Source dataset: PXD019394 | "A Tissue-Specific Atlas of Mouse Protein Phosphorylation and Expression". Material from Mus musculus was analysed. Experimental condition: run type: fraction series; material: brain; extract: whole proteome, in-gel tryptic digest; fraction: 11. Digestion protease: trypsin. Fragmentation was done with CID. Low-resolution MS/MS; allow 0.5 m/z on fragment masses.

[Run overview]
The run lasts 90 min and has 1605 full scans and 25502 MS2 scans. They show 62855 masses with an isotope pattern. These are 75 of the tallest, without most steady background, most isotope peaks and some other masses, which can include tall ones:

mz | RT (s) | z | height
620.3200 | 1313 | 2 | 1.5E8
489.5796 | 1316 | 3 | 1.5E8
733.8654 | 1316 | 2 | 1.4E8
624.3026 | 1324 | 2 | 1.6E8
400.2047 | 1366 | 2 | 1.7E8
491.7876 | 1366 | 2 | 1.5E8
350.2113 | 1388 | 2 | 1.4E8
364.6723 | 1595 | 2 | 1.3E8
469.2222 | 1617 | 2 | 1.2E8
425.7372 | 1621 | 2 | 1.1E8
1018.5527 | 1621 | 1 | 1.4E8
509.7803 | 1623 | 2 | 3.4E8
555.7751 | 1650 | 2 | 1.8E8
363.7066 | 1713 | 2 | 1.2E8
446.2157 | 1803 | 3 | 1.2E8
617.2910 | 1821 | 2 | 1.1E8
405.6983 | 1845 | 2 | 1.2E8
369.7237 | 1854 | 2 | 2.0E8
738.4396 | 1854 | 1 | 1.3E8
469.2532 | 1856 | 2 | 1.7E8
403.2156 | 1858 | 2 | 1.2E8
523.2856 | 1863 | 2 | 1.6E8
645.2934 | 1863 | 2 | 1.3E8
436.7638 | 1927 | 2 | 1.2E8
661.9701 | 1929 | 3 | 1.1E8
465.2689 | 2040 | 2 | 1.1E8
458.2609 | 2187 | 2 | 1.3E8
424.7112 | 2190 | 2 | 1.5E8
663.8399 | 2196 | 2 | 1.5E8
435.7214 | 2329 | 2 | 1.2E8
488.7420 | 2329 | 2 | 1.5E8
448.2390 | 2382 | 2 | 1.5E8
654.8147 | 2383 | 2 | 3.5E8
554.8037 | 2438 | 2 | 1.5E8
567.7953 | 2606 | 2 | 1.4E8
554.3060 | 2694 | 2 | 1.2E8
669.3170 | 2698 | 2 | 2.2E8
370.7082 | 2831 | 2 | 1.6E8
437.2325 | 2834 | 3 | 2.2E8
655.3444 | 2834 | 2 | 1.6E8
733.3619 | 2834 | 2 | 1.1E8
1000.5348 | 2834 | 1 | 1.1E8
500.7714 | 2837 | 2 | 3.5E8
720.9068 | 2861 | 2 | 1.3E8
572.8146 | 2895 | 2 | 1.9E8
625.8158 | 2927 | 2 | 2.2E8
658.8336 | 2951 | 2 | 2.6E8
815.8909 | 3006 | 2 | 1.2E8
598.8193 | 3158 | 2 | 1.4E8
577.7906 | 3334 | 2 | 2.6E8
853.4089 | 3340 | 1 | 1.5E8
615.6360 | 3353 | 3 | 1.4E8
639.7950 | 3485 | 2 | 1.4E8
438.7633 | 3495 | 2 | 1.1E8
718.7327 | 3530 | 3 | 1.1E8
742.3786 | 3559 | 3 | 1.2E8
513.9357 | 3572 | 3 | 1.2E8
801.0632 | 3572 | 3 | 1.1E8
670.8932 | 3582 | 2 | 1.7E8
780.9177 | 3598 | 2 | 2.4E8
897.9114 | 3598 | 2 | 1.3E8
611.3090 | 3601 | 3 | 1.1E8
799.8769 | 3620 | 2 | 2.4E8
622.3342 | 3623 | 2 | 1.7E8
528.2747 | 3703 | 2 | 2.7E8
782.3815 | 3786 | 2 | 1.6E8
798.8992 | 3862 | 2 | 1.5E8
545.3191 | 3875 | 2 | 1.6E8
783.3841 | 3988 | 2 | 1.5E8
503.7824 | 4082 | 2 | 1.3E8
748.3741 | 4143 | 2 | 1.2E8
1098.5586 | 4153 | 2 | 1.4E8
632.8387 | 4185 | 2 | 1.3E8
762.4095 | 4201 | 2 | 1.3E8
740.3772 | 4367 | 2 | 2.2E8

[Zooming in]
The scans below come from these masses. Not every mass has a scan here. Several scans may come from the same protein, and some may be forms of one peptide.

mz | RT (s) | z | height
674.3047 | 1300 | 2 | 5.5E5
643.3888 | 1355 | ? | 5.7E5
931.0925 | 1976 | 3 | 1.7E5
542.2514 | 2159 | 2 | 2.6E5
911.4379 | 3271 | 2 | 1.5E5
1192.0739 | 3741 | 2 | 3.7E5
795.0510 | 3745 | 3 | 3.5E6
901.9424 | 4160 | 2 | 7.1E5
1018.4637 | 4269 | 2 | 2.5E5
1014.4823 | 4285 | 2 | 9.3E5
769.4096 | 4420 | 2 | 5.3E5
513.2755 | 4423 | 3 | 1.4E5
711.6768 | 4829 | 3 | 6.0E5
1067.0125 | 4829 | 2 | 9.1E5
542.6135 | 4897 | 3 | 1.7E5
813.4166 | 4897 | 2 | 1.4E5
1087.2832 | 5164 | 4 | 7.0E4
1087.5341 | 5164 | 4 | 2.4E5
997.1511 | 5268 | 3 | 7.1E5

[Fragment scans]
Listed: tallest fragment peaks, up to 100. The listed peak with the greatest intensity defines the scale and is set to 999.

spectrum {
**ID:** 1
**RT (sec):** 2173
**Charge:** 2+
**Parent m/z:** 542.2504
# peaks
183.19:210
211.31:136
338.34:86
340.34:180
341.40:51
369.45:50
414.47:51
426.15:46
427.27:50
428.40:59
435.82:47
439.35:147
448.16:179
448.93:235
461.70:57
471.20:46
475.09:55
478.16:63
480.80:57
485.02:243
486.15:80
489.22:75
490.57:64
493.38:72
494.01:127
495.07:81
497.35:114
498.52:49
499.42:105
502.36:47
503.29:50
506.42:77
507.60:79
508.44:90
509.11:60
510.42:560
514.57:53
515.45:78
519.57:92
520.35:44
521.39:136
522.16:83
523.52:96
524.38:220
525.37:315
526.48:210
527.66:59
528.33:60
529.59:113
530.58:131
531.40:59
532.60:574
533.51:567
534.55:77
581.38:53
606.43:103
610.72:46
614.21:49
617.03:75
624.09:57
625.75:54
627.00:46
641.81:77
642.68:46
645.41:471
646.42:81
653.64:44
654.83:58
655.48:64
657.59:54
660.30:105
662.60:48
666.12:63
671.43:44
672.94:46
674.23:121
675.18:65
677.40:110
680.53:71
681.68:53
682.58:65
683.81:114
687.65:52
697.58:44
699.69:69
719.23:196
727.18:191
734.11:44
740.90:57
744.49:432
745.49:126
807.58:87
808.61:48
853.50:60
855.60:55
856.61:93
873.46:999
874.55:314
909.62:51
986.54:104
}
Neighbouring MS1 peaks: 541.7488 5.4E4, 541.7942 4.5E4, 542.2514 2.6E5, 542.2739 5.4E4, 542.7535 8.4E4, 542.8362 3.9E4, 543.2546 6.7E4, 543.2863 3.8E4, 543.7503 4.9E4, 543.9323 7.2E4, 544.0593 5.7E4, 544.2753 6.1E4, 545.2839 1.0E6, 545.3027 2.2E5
Leading candidate: PIEVC(cam)M(ox)YR
Certainty: very high
Lower-ranked matches: -
Peak assignments:
y2 338.34
y4 645.41
y5 744.49
y6 873.46
y7 986.54
y7²⁺ 494.01
b2 211.31
b3 340.34
b4 439.35
b7 909.62
b5-H2O 581.38
a2 183.19
y4 iso1 646.42
y5 iso1 745.49
y6 iso1 874.55

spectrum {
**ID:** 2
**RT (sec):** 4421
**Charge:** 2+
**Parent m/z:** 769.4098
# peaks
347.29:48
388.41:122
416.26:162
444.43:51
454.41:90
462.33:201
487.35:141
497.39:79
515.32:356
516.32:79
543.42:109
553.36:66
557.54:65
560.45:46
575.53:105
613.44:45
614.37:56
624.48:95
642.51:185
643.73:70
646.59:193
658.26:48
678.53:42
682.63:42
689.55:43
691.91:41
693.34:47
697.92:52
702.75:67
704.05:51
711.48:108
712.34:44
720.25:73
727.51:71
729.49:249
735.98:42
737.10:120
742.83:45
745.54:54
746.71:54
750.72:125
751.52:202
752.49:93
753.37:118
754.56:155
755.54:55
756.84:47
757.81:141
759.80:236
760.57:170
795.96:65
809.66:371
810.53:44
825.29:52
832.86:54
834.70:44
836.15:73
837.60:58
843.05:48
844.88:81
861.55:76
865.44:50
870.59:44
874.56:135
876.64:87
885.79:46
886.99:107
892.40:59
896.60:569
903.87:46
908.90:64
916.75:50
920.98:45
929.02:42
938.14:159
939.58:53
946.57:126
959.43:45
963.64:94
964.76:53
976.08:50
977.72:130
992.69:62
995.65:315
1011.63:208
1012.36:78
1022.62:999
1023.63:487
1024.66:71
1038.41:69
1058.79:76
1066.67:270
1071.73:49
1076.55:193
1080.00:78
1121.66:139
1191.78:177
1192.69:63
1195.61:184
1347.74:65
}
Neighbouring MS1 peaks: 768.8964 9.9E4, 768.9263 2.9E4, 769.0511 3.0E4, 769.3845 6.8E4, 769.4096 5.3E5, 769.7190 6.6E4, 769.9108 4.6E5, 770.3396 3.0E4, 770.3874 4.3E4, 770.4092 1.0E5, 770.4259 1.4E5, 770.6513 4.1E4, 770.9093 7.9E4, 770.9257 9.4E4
Leading candidate: AASLEAVSYAIDSLK
Certainty: very high
Lower-ranked matches: -
Peak assignments:
y3 347.29
y4 462.33
y5 575.53
y6 646.59
y7 809.66
y8 896.60
y9 995.65
y10 1066.67
y11 1195.61
b6 543.42
b7 642.51
b8 729.49
b9 892.40
b10 963.64
b11 1076.55
b12 1191.78
y9-H2O 977.72
b5-H2O 454.41
b7-H2O 624.48
b8-H2O 711.48
b9-H2O 874.56
b11-H2O 1058.79
a6 515.32
b8-H2O iso1 712.34
y7 iso1 810.53
b10 iso1 964.76
b12 iso1 1192.69

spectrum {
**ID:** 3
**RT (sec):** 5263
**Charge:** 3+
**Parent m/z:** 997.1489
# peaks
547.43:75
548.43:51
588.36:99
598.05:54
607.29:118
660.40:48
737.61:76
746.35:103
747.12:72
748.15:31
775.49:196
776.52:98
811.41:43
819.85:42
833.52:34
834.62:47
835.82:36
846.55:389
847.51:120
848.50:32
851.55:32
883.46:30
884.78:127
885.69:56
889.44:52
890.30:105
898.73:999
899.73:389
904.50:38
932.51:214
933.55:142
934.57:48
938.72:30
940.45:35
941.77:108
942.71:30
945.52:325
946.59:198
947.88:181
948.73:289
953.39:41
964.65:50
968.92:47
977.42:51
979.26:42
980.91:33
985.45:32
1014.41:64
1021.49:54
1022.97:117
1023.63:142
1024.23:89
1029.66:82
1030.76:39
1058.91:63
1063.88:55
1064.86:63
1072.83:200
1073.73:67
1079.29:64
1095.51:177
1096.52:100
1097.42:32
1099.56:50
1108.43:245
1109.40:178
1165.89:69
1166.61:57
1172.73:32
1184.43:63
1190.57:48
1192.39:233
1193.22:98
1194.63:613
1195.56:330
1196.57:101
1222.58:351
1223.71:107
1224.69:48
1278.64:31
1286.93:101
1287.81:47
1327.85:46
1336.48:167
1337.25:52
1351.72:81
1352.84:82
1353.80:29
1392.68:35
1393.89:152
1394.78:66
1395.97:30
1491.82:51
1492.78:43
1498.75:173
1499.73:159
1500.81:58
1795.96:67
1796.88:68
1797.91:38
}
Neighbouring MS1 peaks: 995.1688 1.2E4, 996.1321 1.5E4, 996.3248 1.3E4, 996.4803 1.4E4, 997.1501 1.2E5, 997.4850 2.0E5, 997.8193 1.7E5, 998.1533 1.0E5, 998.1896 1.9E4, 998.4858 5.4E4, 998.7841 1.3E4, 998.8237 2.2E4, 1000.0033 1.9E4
Leading candidate: SKDEFPEVYVPTVFENYVADIEVDGK
Certainty: very high
Lower-ranked matches: -
Peak assignments:
y5 547.43
y6 660.40
y7 775.49
y8 846.55
y9 945.52
y11 1222.58
y12 1351.72
y13 1498.75
y16 1795.96
y16²⁺ 898.73
y17²⁺ 947.88
y18²⁺ 1029.66
y19²⁺ 1079.29
y21²⁺ 1192.39
b5 607.29
b7 833.52
b8 932.51
b9 1095.51
b10 1194.63
b12 1392.68
b13 1491.82
b13²⁺ 746.35
b14²⁺ 819.85
b15²⁺ 884.78
b16²⁺ 941.77
b17²⁺ 1022.97
b18²⁺ 1072.83
b22²⁺ 1286.93
b23²⁺ 1336.48
b24²⁺ 1393.89
a8 904.50
a10 1166.61
b19²⁺ or y10 1108.43
y7 iso1 776.52
y8 iso1 847.51
b8 iso1 933.55
y9 iso1 946.59
b9 iso1 1096.52
b10 iso1 1195.56
y11 iso1 1223.71
y12 iso1 1352.84
b13 iso1 1492.78
y13 iso1 1499.73
y16 iso1 1796.88

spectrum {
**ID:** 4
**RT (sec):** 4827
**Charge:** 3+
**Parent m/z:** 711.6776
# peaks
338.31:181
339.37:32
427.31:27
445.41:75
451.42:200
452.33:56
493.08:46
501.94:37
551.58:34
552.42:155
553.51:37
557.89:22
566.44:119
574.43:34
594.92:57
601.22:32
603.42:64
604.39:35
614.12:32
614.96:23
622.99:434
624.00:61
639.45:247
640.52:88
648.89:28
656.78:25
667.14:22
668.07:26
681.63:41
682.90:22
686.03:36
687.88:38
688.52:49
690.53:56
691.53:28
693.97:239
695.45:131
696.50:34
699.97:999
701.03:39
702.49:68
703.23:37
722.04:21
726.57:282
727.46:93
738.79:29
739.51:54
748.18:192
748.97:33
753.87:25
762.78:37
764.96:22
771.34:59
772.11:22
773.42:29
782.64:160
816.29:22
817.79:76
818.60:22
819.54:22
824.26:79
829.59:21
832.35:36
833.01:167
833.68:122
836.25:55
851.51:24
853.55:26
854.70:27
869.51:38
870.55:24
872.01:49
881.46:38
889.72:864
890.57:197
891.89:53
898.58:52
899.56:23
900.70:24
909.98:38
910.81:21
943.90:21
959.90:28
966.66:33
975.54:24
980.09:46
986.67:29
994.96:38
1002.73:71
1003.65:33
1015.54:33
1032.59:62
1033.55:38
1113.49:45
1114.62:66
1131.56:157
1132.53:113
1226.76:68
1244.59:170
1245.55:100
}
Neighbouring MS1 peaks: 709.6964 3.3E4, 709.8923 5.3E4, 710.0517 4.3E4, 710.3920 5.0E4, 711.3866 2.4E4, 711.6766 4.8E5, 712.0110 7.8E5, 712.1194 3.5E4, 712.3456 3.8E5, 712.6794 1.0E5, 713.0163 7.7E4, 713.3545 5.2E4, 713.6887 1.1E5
Leading candidate: ESVFENYYVIYSSTLYR
Certainty: very high
Lower-ranked matches: -
Peak assignments:
y2 338.31
y3 451.42
y4 552.42
y5 639.45
y6 726.57
b7 869.51
b8 1032.59
b9 1131.56
b9²⁺ 566.44
b10 1244.59
b10²⁺ 622.99
b12²⁺ 748.18
b11-H2O²⁺ 695.45
b13-H2O²⁺ 782.64
b14-H2O²⁺ 833.01
b15-H2O²⁺ or y7 889.72
y3 iso1 452.33
y4 iso1 553.51
y5 iso1 640.52
y6 iso1 727.46
b7 iso1 870.55
b8 iso1 1033.55
b9 iso1 1132.53
b10 iso1 1245.55

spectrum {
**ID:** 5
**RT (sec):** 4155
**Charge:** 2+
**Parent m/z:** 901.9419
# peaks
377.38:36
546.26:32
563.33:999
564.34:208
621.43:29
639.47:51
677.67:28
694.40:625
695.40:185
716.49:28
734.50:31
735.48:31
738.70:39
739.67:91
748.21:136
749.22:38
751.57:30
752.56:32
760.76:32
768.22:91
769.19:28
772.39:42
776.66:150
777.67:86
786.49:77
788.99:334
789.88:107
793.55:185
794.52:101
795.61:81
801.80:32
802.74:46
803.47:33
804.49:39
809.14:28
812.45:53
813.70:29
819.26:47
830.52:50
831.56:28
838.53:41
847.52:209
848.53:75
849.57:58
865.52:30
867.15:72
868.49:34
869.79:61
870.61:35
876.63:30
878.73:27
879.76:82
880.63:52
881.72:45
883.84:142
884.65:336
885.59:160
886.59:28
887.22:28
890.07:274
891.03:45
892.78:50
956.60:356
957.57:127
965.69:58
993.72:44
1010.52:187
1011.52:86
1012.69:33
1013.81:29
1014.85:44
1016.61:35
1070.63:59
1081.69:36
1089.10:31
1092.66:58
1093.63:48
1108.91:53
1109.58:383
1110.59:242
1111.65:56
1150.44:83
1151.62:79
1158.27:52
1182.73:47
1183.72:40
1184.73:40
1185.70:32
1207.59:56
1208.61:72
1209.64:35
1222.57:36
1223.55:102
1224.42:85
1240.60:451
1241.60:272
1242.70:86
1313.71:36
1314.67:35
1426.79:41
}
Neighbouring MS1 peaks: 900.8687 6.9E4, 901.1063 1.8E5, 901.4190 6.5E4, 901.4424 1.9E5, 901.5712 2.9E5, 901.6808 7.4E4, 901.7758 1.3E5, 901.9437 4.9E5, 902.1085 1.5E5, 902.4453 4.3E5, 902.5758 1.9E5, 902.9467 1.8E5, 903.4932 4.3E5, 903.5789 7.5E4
Leading candidate: NVYLEDIYVMPQYR
Certainty: very high
Lower-ranked matches: -
Peak assignments:
y4 563.33
y5 694.40
y6 793.55
y7 956.60
y10 1313.71
y11 1426.79
b6 734.50
b7 847.52
b8 1010.52
b9 1109.58
b10 1240.60
b7-NH3 830.52
b9-NH3 1092.66
b10-H2O 1222.57
b10-NH3 1223.55
y4 iso1 564.34
y5 iso1 695.40
y6 iso1 794.52
b7-NH3 iso1 831.56
b7 iso1 848.53
y7 iso1 957.57
b8 iso1 1011.52
b9-NH3 iso1 1093.63
b9 iso1 1110.59
b10-NH3 iso1 1224.42
b10 iso1 1241.60
y10 iso1 1314.67

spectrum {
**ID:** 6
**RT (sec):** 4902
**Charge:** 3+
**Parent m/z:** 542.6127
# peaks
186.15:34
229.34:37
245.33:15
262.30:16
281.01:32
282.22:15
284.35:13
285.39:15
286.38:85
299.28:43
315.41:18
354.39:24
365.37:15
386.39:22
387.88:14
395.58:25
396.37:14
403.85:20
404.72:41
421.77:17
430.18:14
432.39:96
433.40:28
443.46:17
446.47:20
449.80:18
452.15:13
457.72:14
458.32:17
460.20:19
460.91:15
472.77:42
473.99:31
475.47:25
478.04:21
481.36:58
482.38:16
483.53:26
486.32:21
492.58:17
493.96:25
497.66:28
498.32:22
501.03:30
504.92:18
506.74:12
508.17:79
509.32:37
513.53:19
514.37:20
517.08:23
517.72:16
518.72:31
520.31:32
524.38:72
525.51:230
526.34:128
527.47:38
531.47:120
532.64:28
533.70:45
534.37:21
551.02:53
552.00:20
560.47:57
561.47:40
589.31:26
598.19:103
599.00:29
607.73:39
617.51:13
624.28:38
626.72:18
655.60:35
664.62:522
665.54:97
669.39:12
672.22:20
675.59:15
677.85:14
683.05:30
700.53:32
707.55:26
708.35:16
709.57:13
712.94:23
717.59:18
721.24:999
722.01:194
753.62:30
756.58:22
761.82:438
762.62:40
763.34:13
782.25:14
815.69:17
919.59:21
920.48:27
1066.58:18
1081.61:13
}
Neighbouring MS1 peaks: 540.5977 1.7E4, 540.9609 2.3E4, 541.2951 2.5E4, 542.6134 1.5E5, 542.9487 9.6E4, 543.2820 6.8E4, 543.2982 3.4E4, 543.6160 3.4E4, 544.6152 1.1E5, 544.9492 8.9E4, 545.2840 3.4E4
Leading candidate: NAINIEELFQGISR with a sodium ion in place of a proton (+21.982 Da) (unlocalised)
Certainty: high
Lower-ranked matches: -
Peak assignments:
y4 432.39
y5 560.47
y6 707.55
y8²⁺ 475.47
y9²⁺ 551.02
y11²⁺ 664.62
y12²⁺ 721.24
y13²⁺ 756.58
b2 186.15
b3 299.28
b8 919.59
b10²⁺ 598.19
y4 iso1 433.40

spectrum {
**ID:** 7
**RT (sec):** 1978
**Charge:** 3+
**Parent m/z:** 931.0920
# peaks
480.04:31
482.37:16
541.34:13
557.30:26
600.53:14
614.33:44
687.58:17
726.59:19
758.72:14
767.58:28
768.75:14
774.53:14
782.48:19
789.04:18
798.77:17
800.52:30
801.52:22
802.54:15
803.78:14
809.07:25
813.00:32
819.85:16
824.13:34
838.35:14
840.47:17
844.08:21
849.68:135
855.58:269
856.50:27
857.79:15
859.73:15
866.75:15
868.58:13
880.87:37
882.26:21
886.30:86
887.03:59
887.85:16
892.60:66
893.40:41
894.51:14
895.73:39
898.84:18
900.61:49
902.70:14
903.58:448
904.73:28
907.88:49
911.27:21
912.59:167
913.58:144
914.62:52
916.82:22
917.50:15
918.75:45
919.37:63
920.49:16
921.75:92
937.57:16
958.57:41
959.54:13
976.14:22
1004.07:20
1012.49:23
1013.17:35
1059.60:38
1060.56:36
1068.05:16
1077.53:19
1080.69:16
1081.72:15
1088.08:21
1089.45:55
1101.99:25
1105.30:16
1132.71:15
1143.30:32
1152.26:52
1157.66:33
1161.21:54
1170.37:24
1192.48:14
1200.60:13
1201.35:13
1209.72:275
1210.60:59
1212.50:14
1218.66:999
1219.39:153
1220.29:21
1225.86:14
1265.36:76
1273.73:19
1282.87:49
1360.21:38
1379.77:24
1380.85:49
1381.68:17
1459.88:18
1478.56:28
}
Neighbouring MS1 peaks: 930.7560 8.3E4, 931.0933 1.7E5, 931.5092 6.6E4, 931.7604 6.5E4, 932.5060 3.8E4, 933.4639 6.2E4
Leading candidate: LLKPGEEPSEYTDEEDTKDHSKQD picked at isotope +1
Certainty: very high
Lower-ranked matches: -
Peak assignments:
y5 614.33
y17²⁺ 1012.49
y21²⁺ 1218.66
b7 767.58
b20²⁺ 1157.66
y21-H2O²⁺ 1209.72
y22³⁺ or y14²⁺ 855.58
b7 iso1 768.75

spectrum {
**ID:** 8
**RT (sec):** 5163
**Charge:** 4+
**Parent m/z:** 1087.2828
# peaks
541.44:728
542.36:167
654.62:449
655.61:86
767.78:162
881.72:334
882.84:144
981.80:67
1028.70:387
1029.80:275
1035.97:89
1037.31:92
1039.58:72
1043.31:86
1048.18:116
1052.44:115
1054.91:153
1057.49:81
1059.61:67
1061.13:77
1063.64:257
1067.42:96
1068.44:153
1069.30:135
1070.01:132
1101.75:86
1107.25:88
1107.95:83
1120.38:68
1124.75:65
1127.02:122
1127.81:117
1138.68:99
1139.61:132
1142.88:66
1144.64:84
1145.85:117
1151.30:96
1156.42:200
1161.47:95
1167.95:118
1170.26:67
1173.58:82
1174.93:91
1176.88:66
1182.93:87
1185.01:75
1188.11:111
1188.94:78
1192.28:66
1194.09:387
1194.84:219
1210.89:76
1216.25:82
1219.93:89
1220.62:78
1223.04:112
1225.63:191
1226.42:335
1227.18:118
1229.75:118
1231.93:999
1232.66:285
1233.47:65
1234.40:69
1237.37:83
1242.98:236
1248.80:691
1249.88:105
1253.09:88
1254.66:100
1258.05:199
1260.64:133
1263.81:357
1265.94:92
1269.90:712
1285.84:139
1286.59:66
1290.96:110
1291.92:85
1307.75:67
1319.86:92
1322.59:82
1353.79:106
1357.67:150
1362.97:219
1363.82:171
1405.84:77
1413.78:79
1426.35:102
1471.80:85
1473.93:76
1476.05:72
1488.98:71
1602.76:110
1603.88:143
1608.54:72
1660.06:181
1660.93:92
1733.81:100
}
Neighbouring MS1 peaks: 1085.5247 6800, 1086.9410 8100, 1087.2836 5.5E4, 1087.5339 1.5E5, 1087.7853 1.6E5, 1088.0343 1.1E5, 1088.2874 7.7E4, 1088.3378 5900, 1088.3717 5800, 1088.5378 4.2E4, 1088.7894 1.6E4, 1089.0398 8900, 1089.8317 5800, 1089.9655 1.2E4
Leading candidate: LFSQQGYFLQM(ox)HPDGTIDGTKDENSDYTLFNLIPVGLR
Certainty: high
Lower-ranked matches: -
Peak assignments:
y5 541.44
y6 654.62
y7 767.78
y8 881.72
y9 1028.70
y11 1242.98
y24²⁺ 1319.86
y32³⁺ 1229.75
y36³⁺ 1362.97
b22²⁺ 1248.80
b25²⁺ 1413.78
b29²⁺ 1660.06
b29³⁺ 1107.25
b31³⁺ 1194.09
y10-NH3 1124.75
b10-H2O 1194.84
y20²⁺ or b20²⁺ 1127.02
b32³⁺ or y22-H2O²⁺ 1231.93
y5 iso1 542.36
y6 iso1 655.61
y8 iso1 882.84
y9 iso1 1029.80

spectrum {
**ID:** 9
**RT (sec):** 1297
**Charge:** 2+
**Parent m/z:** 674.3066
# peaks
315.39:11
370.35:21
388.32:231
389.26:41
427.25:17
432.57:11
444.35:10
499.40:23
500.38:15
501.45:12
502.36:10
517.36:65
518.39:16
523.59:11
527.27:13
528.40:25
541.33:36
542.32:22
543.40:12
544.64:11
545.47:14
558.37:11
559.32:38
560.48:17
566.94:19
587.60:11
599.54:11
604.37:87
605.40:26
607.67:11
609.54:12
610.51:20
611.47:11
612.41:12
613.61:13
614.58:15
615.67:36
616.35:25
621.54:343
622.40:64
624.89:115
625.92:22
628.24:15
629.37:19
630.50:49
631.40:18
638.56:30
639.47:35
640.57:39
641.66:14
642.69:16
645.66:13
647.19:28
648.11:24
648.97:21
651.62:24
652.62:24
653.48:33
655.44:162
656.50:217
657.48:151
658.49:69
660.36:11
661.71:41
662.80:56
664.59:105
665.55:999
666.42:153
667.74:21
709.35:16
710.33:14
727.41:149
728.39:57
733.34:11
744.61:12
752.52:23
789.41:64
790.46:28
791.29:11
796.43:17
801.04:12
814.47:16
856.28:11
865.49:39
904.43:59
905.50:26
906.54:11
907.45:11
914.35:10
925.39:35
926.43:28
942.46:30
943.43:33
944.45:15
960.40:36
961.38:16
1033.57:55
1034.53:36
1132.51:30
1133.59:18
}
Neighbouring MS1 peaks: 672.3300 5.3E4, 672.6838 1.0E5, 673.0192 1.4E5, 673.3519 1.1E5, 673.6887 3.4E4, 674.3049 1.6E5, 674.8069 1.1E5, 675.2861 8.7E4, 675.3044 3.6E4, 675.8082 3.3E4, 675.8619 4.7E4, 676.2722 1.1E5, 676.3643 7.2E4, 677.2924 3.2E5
Leading candidate: QSVEDNASEPSGK
Certainty: very high
Lower-ranked matches: -
Peak assignments:
y4 388.32
y5 517.36
y6 604.37
y8 789.41
y9 904.43
y10 1033.57
y11 1132.51
b5 559.32
b9 960.40
y4-H2O 370.35
y5-H2O 499.40
b5-H2O 541.33
b6-H2O 655.44
b7-NH3 727.41
b9-H2O 942.46
b9-NH3 943.43
precursor-H2O²⁺ 665.55
y4 iso1 389.26
y5 iso1 518.39
b5 iso1 560.48
y6 iso1 605.40
b7-NH3 iso1 728.39
y8 iso1 790.46
y9 iso1 905.50
b9-NH3 iso1 944.45
b9 iso1 961.38
y10 iso1 1034.53
y11 iso1 1133.59

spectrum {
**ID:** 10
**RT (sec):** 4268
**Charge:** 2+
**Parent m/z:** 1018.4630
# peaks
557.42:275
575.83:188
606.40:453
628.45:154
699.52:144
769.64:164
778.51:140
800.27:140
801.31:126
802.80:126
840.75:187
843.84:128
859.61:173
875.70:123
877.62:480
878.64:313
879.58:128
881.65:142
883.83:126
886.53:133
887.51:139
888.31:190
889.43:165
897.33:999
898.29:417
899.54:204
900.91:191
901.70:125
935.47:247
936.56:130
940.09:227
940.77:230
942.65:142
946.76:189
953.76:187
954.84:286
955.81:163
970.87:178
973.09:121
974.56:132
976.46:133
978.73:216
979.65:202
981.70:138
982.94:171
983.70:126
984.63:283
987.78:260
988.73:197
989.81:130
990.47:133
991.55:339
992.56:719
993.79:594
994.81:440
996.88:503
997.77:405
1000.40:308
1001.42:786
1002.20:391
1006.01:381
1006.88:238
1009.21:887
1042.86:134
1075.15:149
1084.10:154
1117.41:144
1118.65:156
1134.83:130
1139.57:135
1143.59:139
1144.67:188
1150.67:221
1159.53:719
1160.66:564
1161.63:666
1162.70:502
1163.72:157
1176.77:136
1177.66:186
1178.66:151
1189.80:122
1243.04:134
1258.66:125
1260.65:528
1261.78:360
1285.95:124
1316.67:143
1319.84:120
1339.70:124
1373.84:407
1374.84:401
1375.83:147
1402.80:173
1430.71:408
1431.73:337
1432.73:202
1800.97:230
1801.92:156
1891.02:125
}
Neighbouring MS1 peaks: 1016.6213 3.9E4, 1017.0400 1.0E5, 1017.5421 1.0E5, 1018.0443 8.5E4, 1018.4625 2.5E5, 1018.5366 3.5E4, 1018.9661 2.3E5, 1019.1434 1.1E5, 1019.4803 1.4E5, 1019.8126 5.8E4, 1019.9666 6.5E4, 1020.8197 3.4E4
Leading candidate: unidentified

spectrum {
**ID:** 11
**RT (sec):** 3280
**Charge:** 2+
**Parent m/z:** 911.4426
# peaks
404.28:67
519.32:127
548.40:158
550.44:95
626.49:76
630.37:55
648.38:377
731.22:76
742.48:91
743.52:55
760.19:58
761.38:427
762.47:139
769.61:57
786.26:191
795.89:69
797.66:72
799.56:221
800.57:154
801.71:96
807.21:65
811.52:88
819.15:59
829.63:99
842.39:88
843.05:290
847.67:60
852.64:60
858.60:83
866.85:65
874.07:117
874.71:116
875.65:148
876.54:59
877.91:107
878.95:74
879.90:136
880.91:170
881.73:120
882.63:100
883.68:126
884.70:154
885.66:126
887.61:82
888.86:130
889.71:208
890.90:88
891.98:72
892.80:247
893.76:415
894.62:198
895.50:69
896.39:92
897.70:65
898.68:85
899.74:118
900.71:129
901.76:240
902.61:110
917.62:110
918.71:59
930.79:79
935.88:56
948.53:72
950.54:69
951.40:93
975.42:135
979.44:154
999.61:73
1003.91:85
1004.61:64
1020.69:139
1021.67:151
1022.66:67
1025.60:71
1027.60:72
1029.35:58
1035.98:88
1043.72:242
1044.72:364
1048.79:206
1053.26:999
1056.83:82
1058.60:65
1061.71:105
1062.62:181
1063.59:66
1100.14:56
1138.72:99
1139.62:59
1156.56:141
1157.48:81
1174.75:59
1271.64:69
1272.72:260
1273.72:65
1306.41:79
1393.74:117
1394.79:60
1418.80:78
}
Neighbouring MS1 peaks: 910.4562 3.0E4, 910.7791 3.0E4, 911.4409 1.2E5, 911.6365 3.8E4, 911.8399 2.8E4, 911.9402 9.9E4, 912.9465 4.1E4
Leading candidate: LTLTSDESTLIEDGN(deam)GR
Certainty: high
Lower-ranked matches: -
Peak assignments:
y4 404.28
y5 519.32
y6 648.38
y7 761.38
y9 975.42
y10 1062.62
y13 1393.74
b8 847.67
b9 948.53
b10 1061.71
b11 1174.75
b13 1418.80
y6-H2O 630.37
b7-H2O 742.48
b10-H2O 1043.72
b7-H2O iso1 743.52
y7 iso1 762.47
y10 iso1 1063.59
y13 iso1 1394.79

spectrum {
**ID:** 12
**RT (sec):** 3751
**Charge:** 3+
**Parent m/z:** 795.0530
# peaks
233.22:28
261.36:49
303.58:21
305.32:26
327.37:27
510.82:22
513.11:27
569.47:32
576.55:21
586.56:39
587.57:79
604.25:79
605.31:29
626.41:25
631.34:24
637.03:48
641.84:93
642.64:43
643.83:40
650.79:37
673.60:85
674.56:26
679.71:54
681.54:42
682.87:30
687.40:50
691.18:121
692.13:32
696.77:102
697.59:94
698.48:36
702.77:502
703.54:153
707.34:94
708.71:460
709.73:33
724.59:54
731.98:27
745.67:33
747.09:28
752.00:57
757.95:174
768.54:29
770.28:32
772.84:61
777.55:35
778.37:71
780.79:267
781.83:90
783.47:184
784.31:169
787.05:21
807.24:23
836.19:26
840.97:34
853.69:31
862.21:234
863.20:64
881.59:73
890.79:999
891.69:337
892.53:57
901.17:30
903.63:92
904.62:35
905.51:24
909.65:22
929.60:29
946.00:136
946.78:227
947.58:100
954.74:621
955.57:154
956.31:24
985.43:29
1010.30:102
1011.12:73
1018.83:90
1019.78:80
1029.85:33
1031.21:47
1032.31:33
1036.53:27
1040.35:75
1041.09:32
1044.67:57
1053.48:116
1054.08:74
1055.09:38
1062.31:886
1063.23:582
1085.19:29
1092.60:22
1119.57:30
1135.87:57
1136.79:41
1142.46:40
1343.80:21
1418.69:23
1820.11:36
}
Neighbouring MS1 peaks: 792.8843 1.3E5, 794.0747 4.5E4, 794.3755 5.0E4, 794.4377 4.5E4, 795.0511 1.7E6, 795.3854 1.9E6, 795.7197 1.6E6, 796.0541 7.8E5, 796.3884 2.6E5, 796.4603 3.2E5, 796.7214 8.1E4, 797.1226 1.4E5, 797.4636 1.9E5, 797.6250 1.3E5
Leading candidate: LFSQQGYFLQMHPDGTIDGTK
Certainty: very high
Lower-ranked matches: -
Peak assignments:
y3 305.32
y7 691.18
y9 903.63
y13²⁺ 707.34
y15²⁺ 862.21
y16²⁺ 890.79
y17²⁺ 954.74
y18²⁺ 1018.83
y19²⁺ 1062.31
y19³⁺ 708.71
b5 604.25
b11 1343.80
y18-NH3²⁺ 1010.30
a2 233.22
y19-NH3²⁺ or y19-H2O²⁺ 1053.48
b5 iso1 605.31
y7 iso1 692.13
y9 iso1 904.62

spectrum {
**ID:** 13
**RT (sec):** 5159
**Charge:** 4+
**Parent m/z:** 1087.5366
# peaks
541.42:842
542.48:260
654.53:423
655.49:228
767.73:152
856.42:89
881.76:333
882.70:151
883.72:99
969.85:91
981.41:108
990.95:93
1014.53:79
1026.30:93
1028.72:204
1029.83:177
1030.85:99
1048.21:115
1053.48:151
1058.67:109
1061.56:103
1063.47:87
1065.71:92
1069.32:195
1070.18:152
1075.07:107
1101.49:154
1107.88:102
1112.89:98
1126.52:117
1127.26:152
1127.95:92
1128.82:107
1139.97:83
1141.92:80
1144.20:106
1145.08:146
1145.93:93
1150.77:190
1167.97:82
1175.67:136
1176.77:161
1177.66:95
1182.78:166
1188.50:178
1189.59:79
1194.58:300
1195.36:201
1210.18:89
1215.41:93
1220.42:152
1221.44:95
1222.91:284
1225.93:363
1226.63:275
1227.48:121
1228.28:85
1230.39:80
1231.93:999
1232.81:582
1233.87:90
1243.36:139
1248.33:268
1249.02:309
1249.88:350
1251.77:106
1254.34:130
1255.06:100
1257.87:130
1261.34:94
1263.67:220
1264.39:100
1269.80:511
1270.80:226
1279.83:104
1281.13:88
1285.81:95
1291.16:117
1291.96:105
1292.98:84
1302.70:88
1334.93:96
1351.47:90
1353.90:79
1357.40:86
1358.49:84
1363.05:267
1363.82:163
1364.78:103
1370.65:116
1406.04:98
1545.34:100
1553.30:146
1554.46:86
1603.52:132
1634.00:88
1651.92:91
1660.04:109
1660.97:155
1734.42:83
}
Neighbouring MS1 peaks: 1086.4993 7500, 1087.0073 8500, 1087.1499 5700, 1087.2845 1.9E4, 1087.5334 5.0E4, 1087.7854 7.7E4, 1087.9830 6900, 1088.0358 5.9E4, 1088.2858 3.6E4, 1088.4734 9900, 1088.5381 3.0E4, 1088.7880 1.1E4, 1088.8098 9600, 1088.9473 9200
Leading candidate: LFSQQGYFLQ(deam)M(ox)HPDGTIDGTKDENSDYTLFNLIPVGLR
Certainty: very low
Lower-ranked matches: LFSQQGYFLQM(ox)HPDGTIDGTKDENSDYTLFNLIPVGLR picked at isotope +1 (very low); LFSQ(deam)QGYFLQM(ox)HPDGTIDGTKDENSDYTLFNLIPVGLR (very low); LFSQQ(deam)GYFLQM(ox)HPDGTIDGTKDENSDYTLFNLIPVGLR (very low)
Peak assignments (first sequence):
y5 541.42
y6 654.53
y7 767.73
y8 881.76
y9 1028.72
y10 1141.92
y12 1406.04
y23²⁺ 1291.16
b24²⁺ 1370.65
b27²⁺ 1553.30
b31³⁺ 1194.58
b33³⁺ 1269.80
y20²⁺ or y30³⁺ 1126.52
b32³⁺ or y22-H2O²⁺ 1231.93
b22²⁺ or y33³⁺ 1249.02
y5 iso1 542.48
y6 iso1 655.49
y8 iso1 882.70

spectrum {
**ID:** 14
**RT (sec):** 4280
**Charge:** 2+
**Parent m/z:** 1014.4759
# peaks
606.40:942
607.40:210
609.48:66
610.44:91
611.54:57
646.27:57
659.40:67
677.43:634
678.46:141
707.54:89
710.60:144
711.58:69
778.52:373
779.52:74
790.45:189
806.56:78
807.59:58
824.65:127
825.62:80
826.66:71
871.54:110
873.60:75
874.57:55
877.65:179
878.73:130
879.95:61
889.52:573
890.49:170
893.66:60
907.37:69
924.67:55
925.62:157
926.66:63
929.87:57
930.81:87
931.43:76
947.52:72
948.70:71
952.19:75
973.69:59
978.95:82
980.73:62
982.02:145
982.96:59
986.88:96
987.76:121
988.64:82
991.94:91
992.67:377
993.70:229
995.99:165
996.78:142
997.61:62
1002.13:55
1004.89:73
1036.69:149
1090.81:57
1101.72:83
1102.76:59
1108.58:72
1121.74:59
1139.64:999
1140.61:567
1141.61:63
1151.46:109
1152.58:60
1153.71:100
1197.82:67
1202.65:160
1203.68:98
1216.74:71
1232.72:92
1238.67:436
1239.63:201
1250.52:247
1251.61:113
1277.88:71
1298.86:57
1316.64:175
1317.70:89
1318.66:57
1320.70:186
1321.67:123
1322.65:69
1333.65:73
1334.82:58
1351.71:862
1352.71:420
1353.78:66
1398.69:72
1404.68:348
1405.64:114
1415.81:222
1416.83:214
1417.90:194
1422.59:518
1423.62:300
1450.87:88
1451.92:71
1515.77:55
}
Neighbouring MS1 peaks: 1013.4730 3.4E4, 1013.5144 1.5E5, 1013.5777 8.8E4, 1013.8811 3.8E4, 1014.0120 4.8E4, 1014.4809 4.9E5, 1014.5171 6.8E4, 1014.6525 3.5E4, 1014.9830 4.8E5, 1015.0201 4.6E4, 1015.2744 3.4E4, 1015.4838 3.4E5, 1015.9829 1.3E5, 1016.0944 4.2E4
Leading candidate: GADC(cam)C(pam)VLVFDVTAPNTFK
Certainty: moderate
Lower-ranked matches: -
Peak assignments:
y5 606.40
y6 677.43
y7 778.52
y8 877.65
y9 992.67
y10 1139.64
y11 1238.67
y13 1450.87
b7 790.45
b8 889.52
b9 1036.69
b10 1151.46
b11 1250.52
b13 1422.59
y10-H2O 1121.74
b8-H2O 871.54
b11-H2O 1232.72
b12-H2O 1333.65
b13-H2O 1404.68
b12 or y12 1351.71
y5 iso1 607.40
y6 iso1 678.46
y7 iso1 779.52
y8 iso1 878.73
b8 iso1 890.49
y9 iso1 993.70
y10 iso1 1140.61
b10 iso1 1152.58
y11 iso1 1239.63
b11 iso1 1251.61
b13-H2O iso1 1405.64
b13 iso1 1423.62
y13 iso1 1451.92

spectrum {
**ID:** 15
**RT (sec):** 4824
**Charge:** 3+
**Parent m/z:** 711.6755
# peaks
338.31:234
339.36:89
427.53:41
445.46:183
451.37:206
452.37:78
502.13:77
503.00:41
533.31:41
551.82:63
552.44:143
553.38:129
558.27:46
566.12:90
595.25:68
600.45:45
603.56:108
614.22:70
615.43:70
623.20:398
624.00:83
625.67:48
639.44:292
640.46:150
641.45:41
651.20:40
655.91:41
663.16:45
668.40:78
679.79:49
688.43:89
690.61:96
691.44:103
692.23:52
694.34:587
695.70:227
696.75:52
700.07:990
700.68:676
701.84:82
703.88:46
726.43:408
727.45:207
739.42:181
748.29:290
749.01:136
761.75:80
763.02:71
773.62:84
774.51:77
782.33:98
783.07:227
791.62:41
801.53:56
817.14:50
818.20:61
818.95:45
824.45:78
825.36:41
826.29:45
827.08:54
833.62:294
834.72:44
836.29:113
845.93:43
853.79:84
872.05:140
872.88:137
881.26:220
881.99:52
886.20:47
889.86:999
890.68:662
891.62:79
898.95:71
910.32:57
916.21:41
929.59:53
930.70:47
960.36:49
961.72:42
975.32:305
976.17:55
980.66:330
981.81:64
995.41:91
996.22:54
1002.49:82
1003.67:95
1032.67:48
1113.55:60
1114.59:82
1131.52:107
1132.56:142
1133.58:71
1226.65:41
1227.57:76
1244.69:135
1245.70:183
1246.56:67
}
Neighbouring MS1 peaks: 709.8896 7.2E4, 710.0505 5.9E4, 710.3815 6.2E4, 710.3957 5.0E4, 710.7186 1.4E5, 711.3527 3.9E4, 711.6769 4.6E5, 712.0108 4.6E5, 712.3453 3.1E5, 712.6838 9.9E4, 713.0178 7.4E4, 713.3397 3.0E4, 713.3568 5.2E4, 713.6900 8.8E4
Same precursor as scan 4 and at about the same time. Shared peaks include scan 4's b9, b10, b10²⁺, y2, y3, y4, y5 and y6.
Leading candidate: ESVFENYYVIYSSTLYR
Certainty: very high
Lower-ranked matches: -
Peak assignments:
y2 338.31
y3 451.37
y4 552.44
y5 639.44
y6 726.43
y7²⁺ 445.46
y13²⁺ 836.29
b8 1032.67
b9 1131.52
b10 1244.69
b10²⁺ 623.20
b6-H2O 688.43
b9-H2O 1113.55
b9-NH3 1114.59
b10-H2O 1226.65
b15-H2O²⁺ 889.86
y16²⁺ or y8 1002.49
y3 iso1 452.37
y5 iso1 640.46
y6 iso1 727.45

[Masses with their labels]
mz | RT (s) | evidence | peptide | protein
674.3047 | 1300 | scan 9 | QSVEDNASEPSGK | Mocs2
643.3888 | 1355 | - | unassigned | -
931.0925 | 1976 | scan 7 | LLKPGEEPSEYTDEEDTKDHSKQD picked at isotope +1 | Pgrmc2
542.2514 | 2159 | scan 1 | PIEVC(cam)M(ox)YR | Fgf12
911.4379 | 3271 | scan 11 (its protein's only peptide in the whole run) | LTLTSDESTLIEDGN(deam)GR | Serinc1 (rests on one peptide)
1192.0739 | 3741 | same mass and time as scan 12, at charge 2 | LFSQQGYFLQMHPDGTIDGTK | Fgf12
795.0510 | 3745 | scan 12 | LFSQQGYFLQMHPDGTIDGTK | Fgf12
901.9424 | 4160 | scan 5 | NVYLEDIYVMPQYR | Sat2
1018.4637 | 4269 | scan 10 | unassigned | -
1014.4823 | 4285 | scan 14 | GADC(cam)C(pam)VLVFDVTAPNTFK (uncertain) | Rab7a, if the peptide is right
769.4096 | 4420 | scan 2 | AASLEAVSYAIDSLK | Mocs2
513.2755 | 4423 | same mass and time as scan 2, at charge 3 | AASLEAVSYAIDSLK | Mocs2
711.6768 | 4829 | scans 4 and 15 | ESVFENYYVIYSSTLYR | Fgf12
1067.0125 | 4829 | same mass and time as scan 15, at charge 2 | ESVFENYYVIYSSTLYR | Fgf12
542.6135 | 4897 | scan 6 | NAINIEELFQGISR + a sodium ion in place of a proton (+21.982 Da) (site open) | Rab31
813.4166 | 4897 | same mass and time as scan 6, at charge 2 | NAINIEELFQGISR plus a sodium ion in place of a proton (+21.982 Da), site not determined | Rab31
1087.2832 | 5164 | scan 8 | LFSQQGYFLQM(ox)HPDGTIDGTKDENSDYTLFNLIPVGLR | Fgf12
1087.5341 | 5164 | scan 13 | LFSQQGYFLQ(deam)M(ox)HPDGTIDGTKDENSDYTLFNLIPVGLR (only a guess) | Fgf12, if the peptide is right
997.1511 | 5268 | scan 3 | SKDEFPEVYVPTVFENYVADIEVDGK | Rhob

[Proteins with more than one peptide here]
- Scans 1, 4, 8, 12 and 15: 4 peptides of Fibroblast growth factor 12 (Fgf12, P61329). These scans cover residues 77-114, 149-165 and 202-209 of its 243 residues. Scan 13 may belong here too.
- Scans 2 and 9: 2 peptides of Molybdopterin synthase catalytic subunit (Mocs2, Q9Z223). These scans cover residues 22-34 and 145-159 of its 189 residues.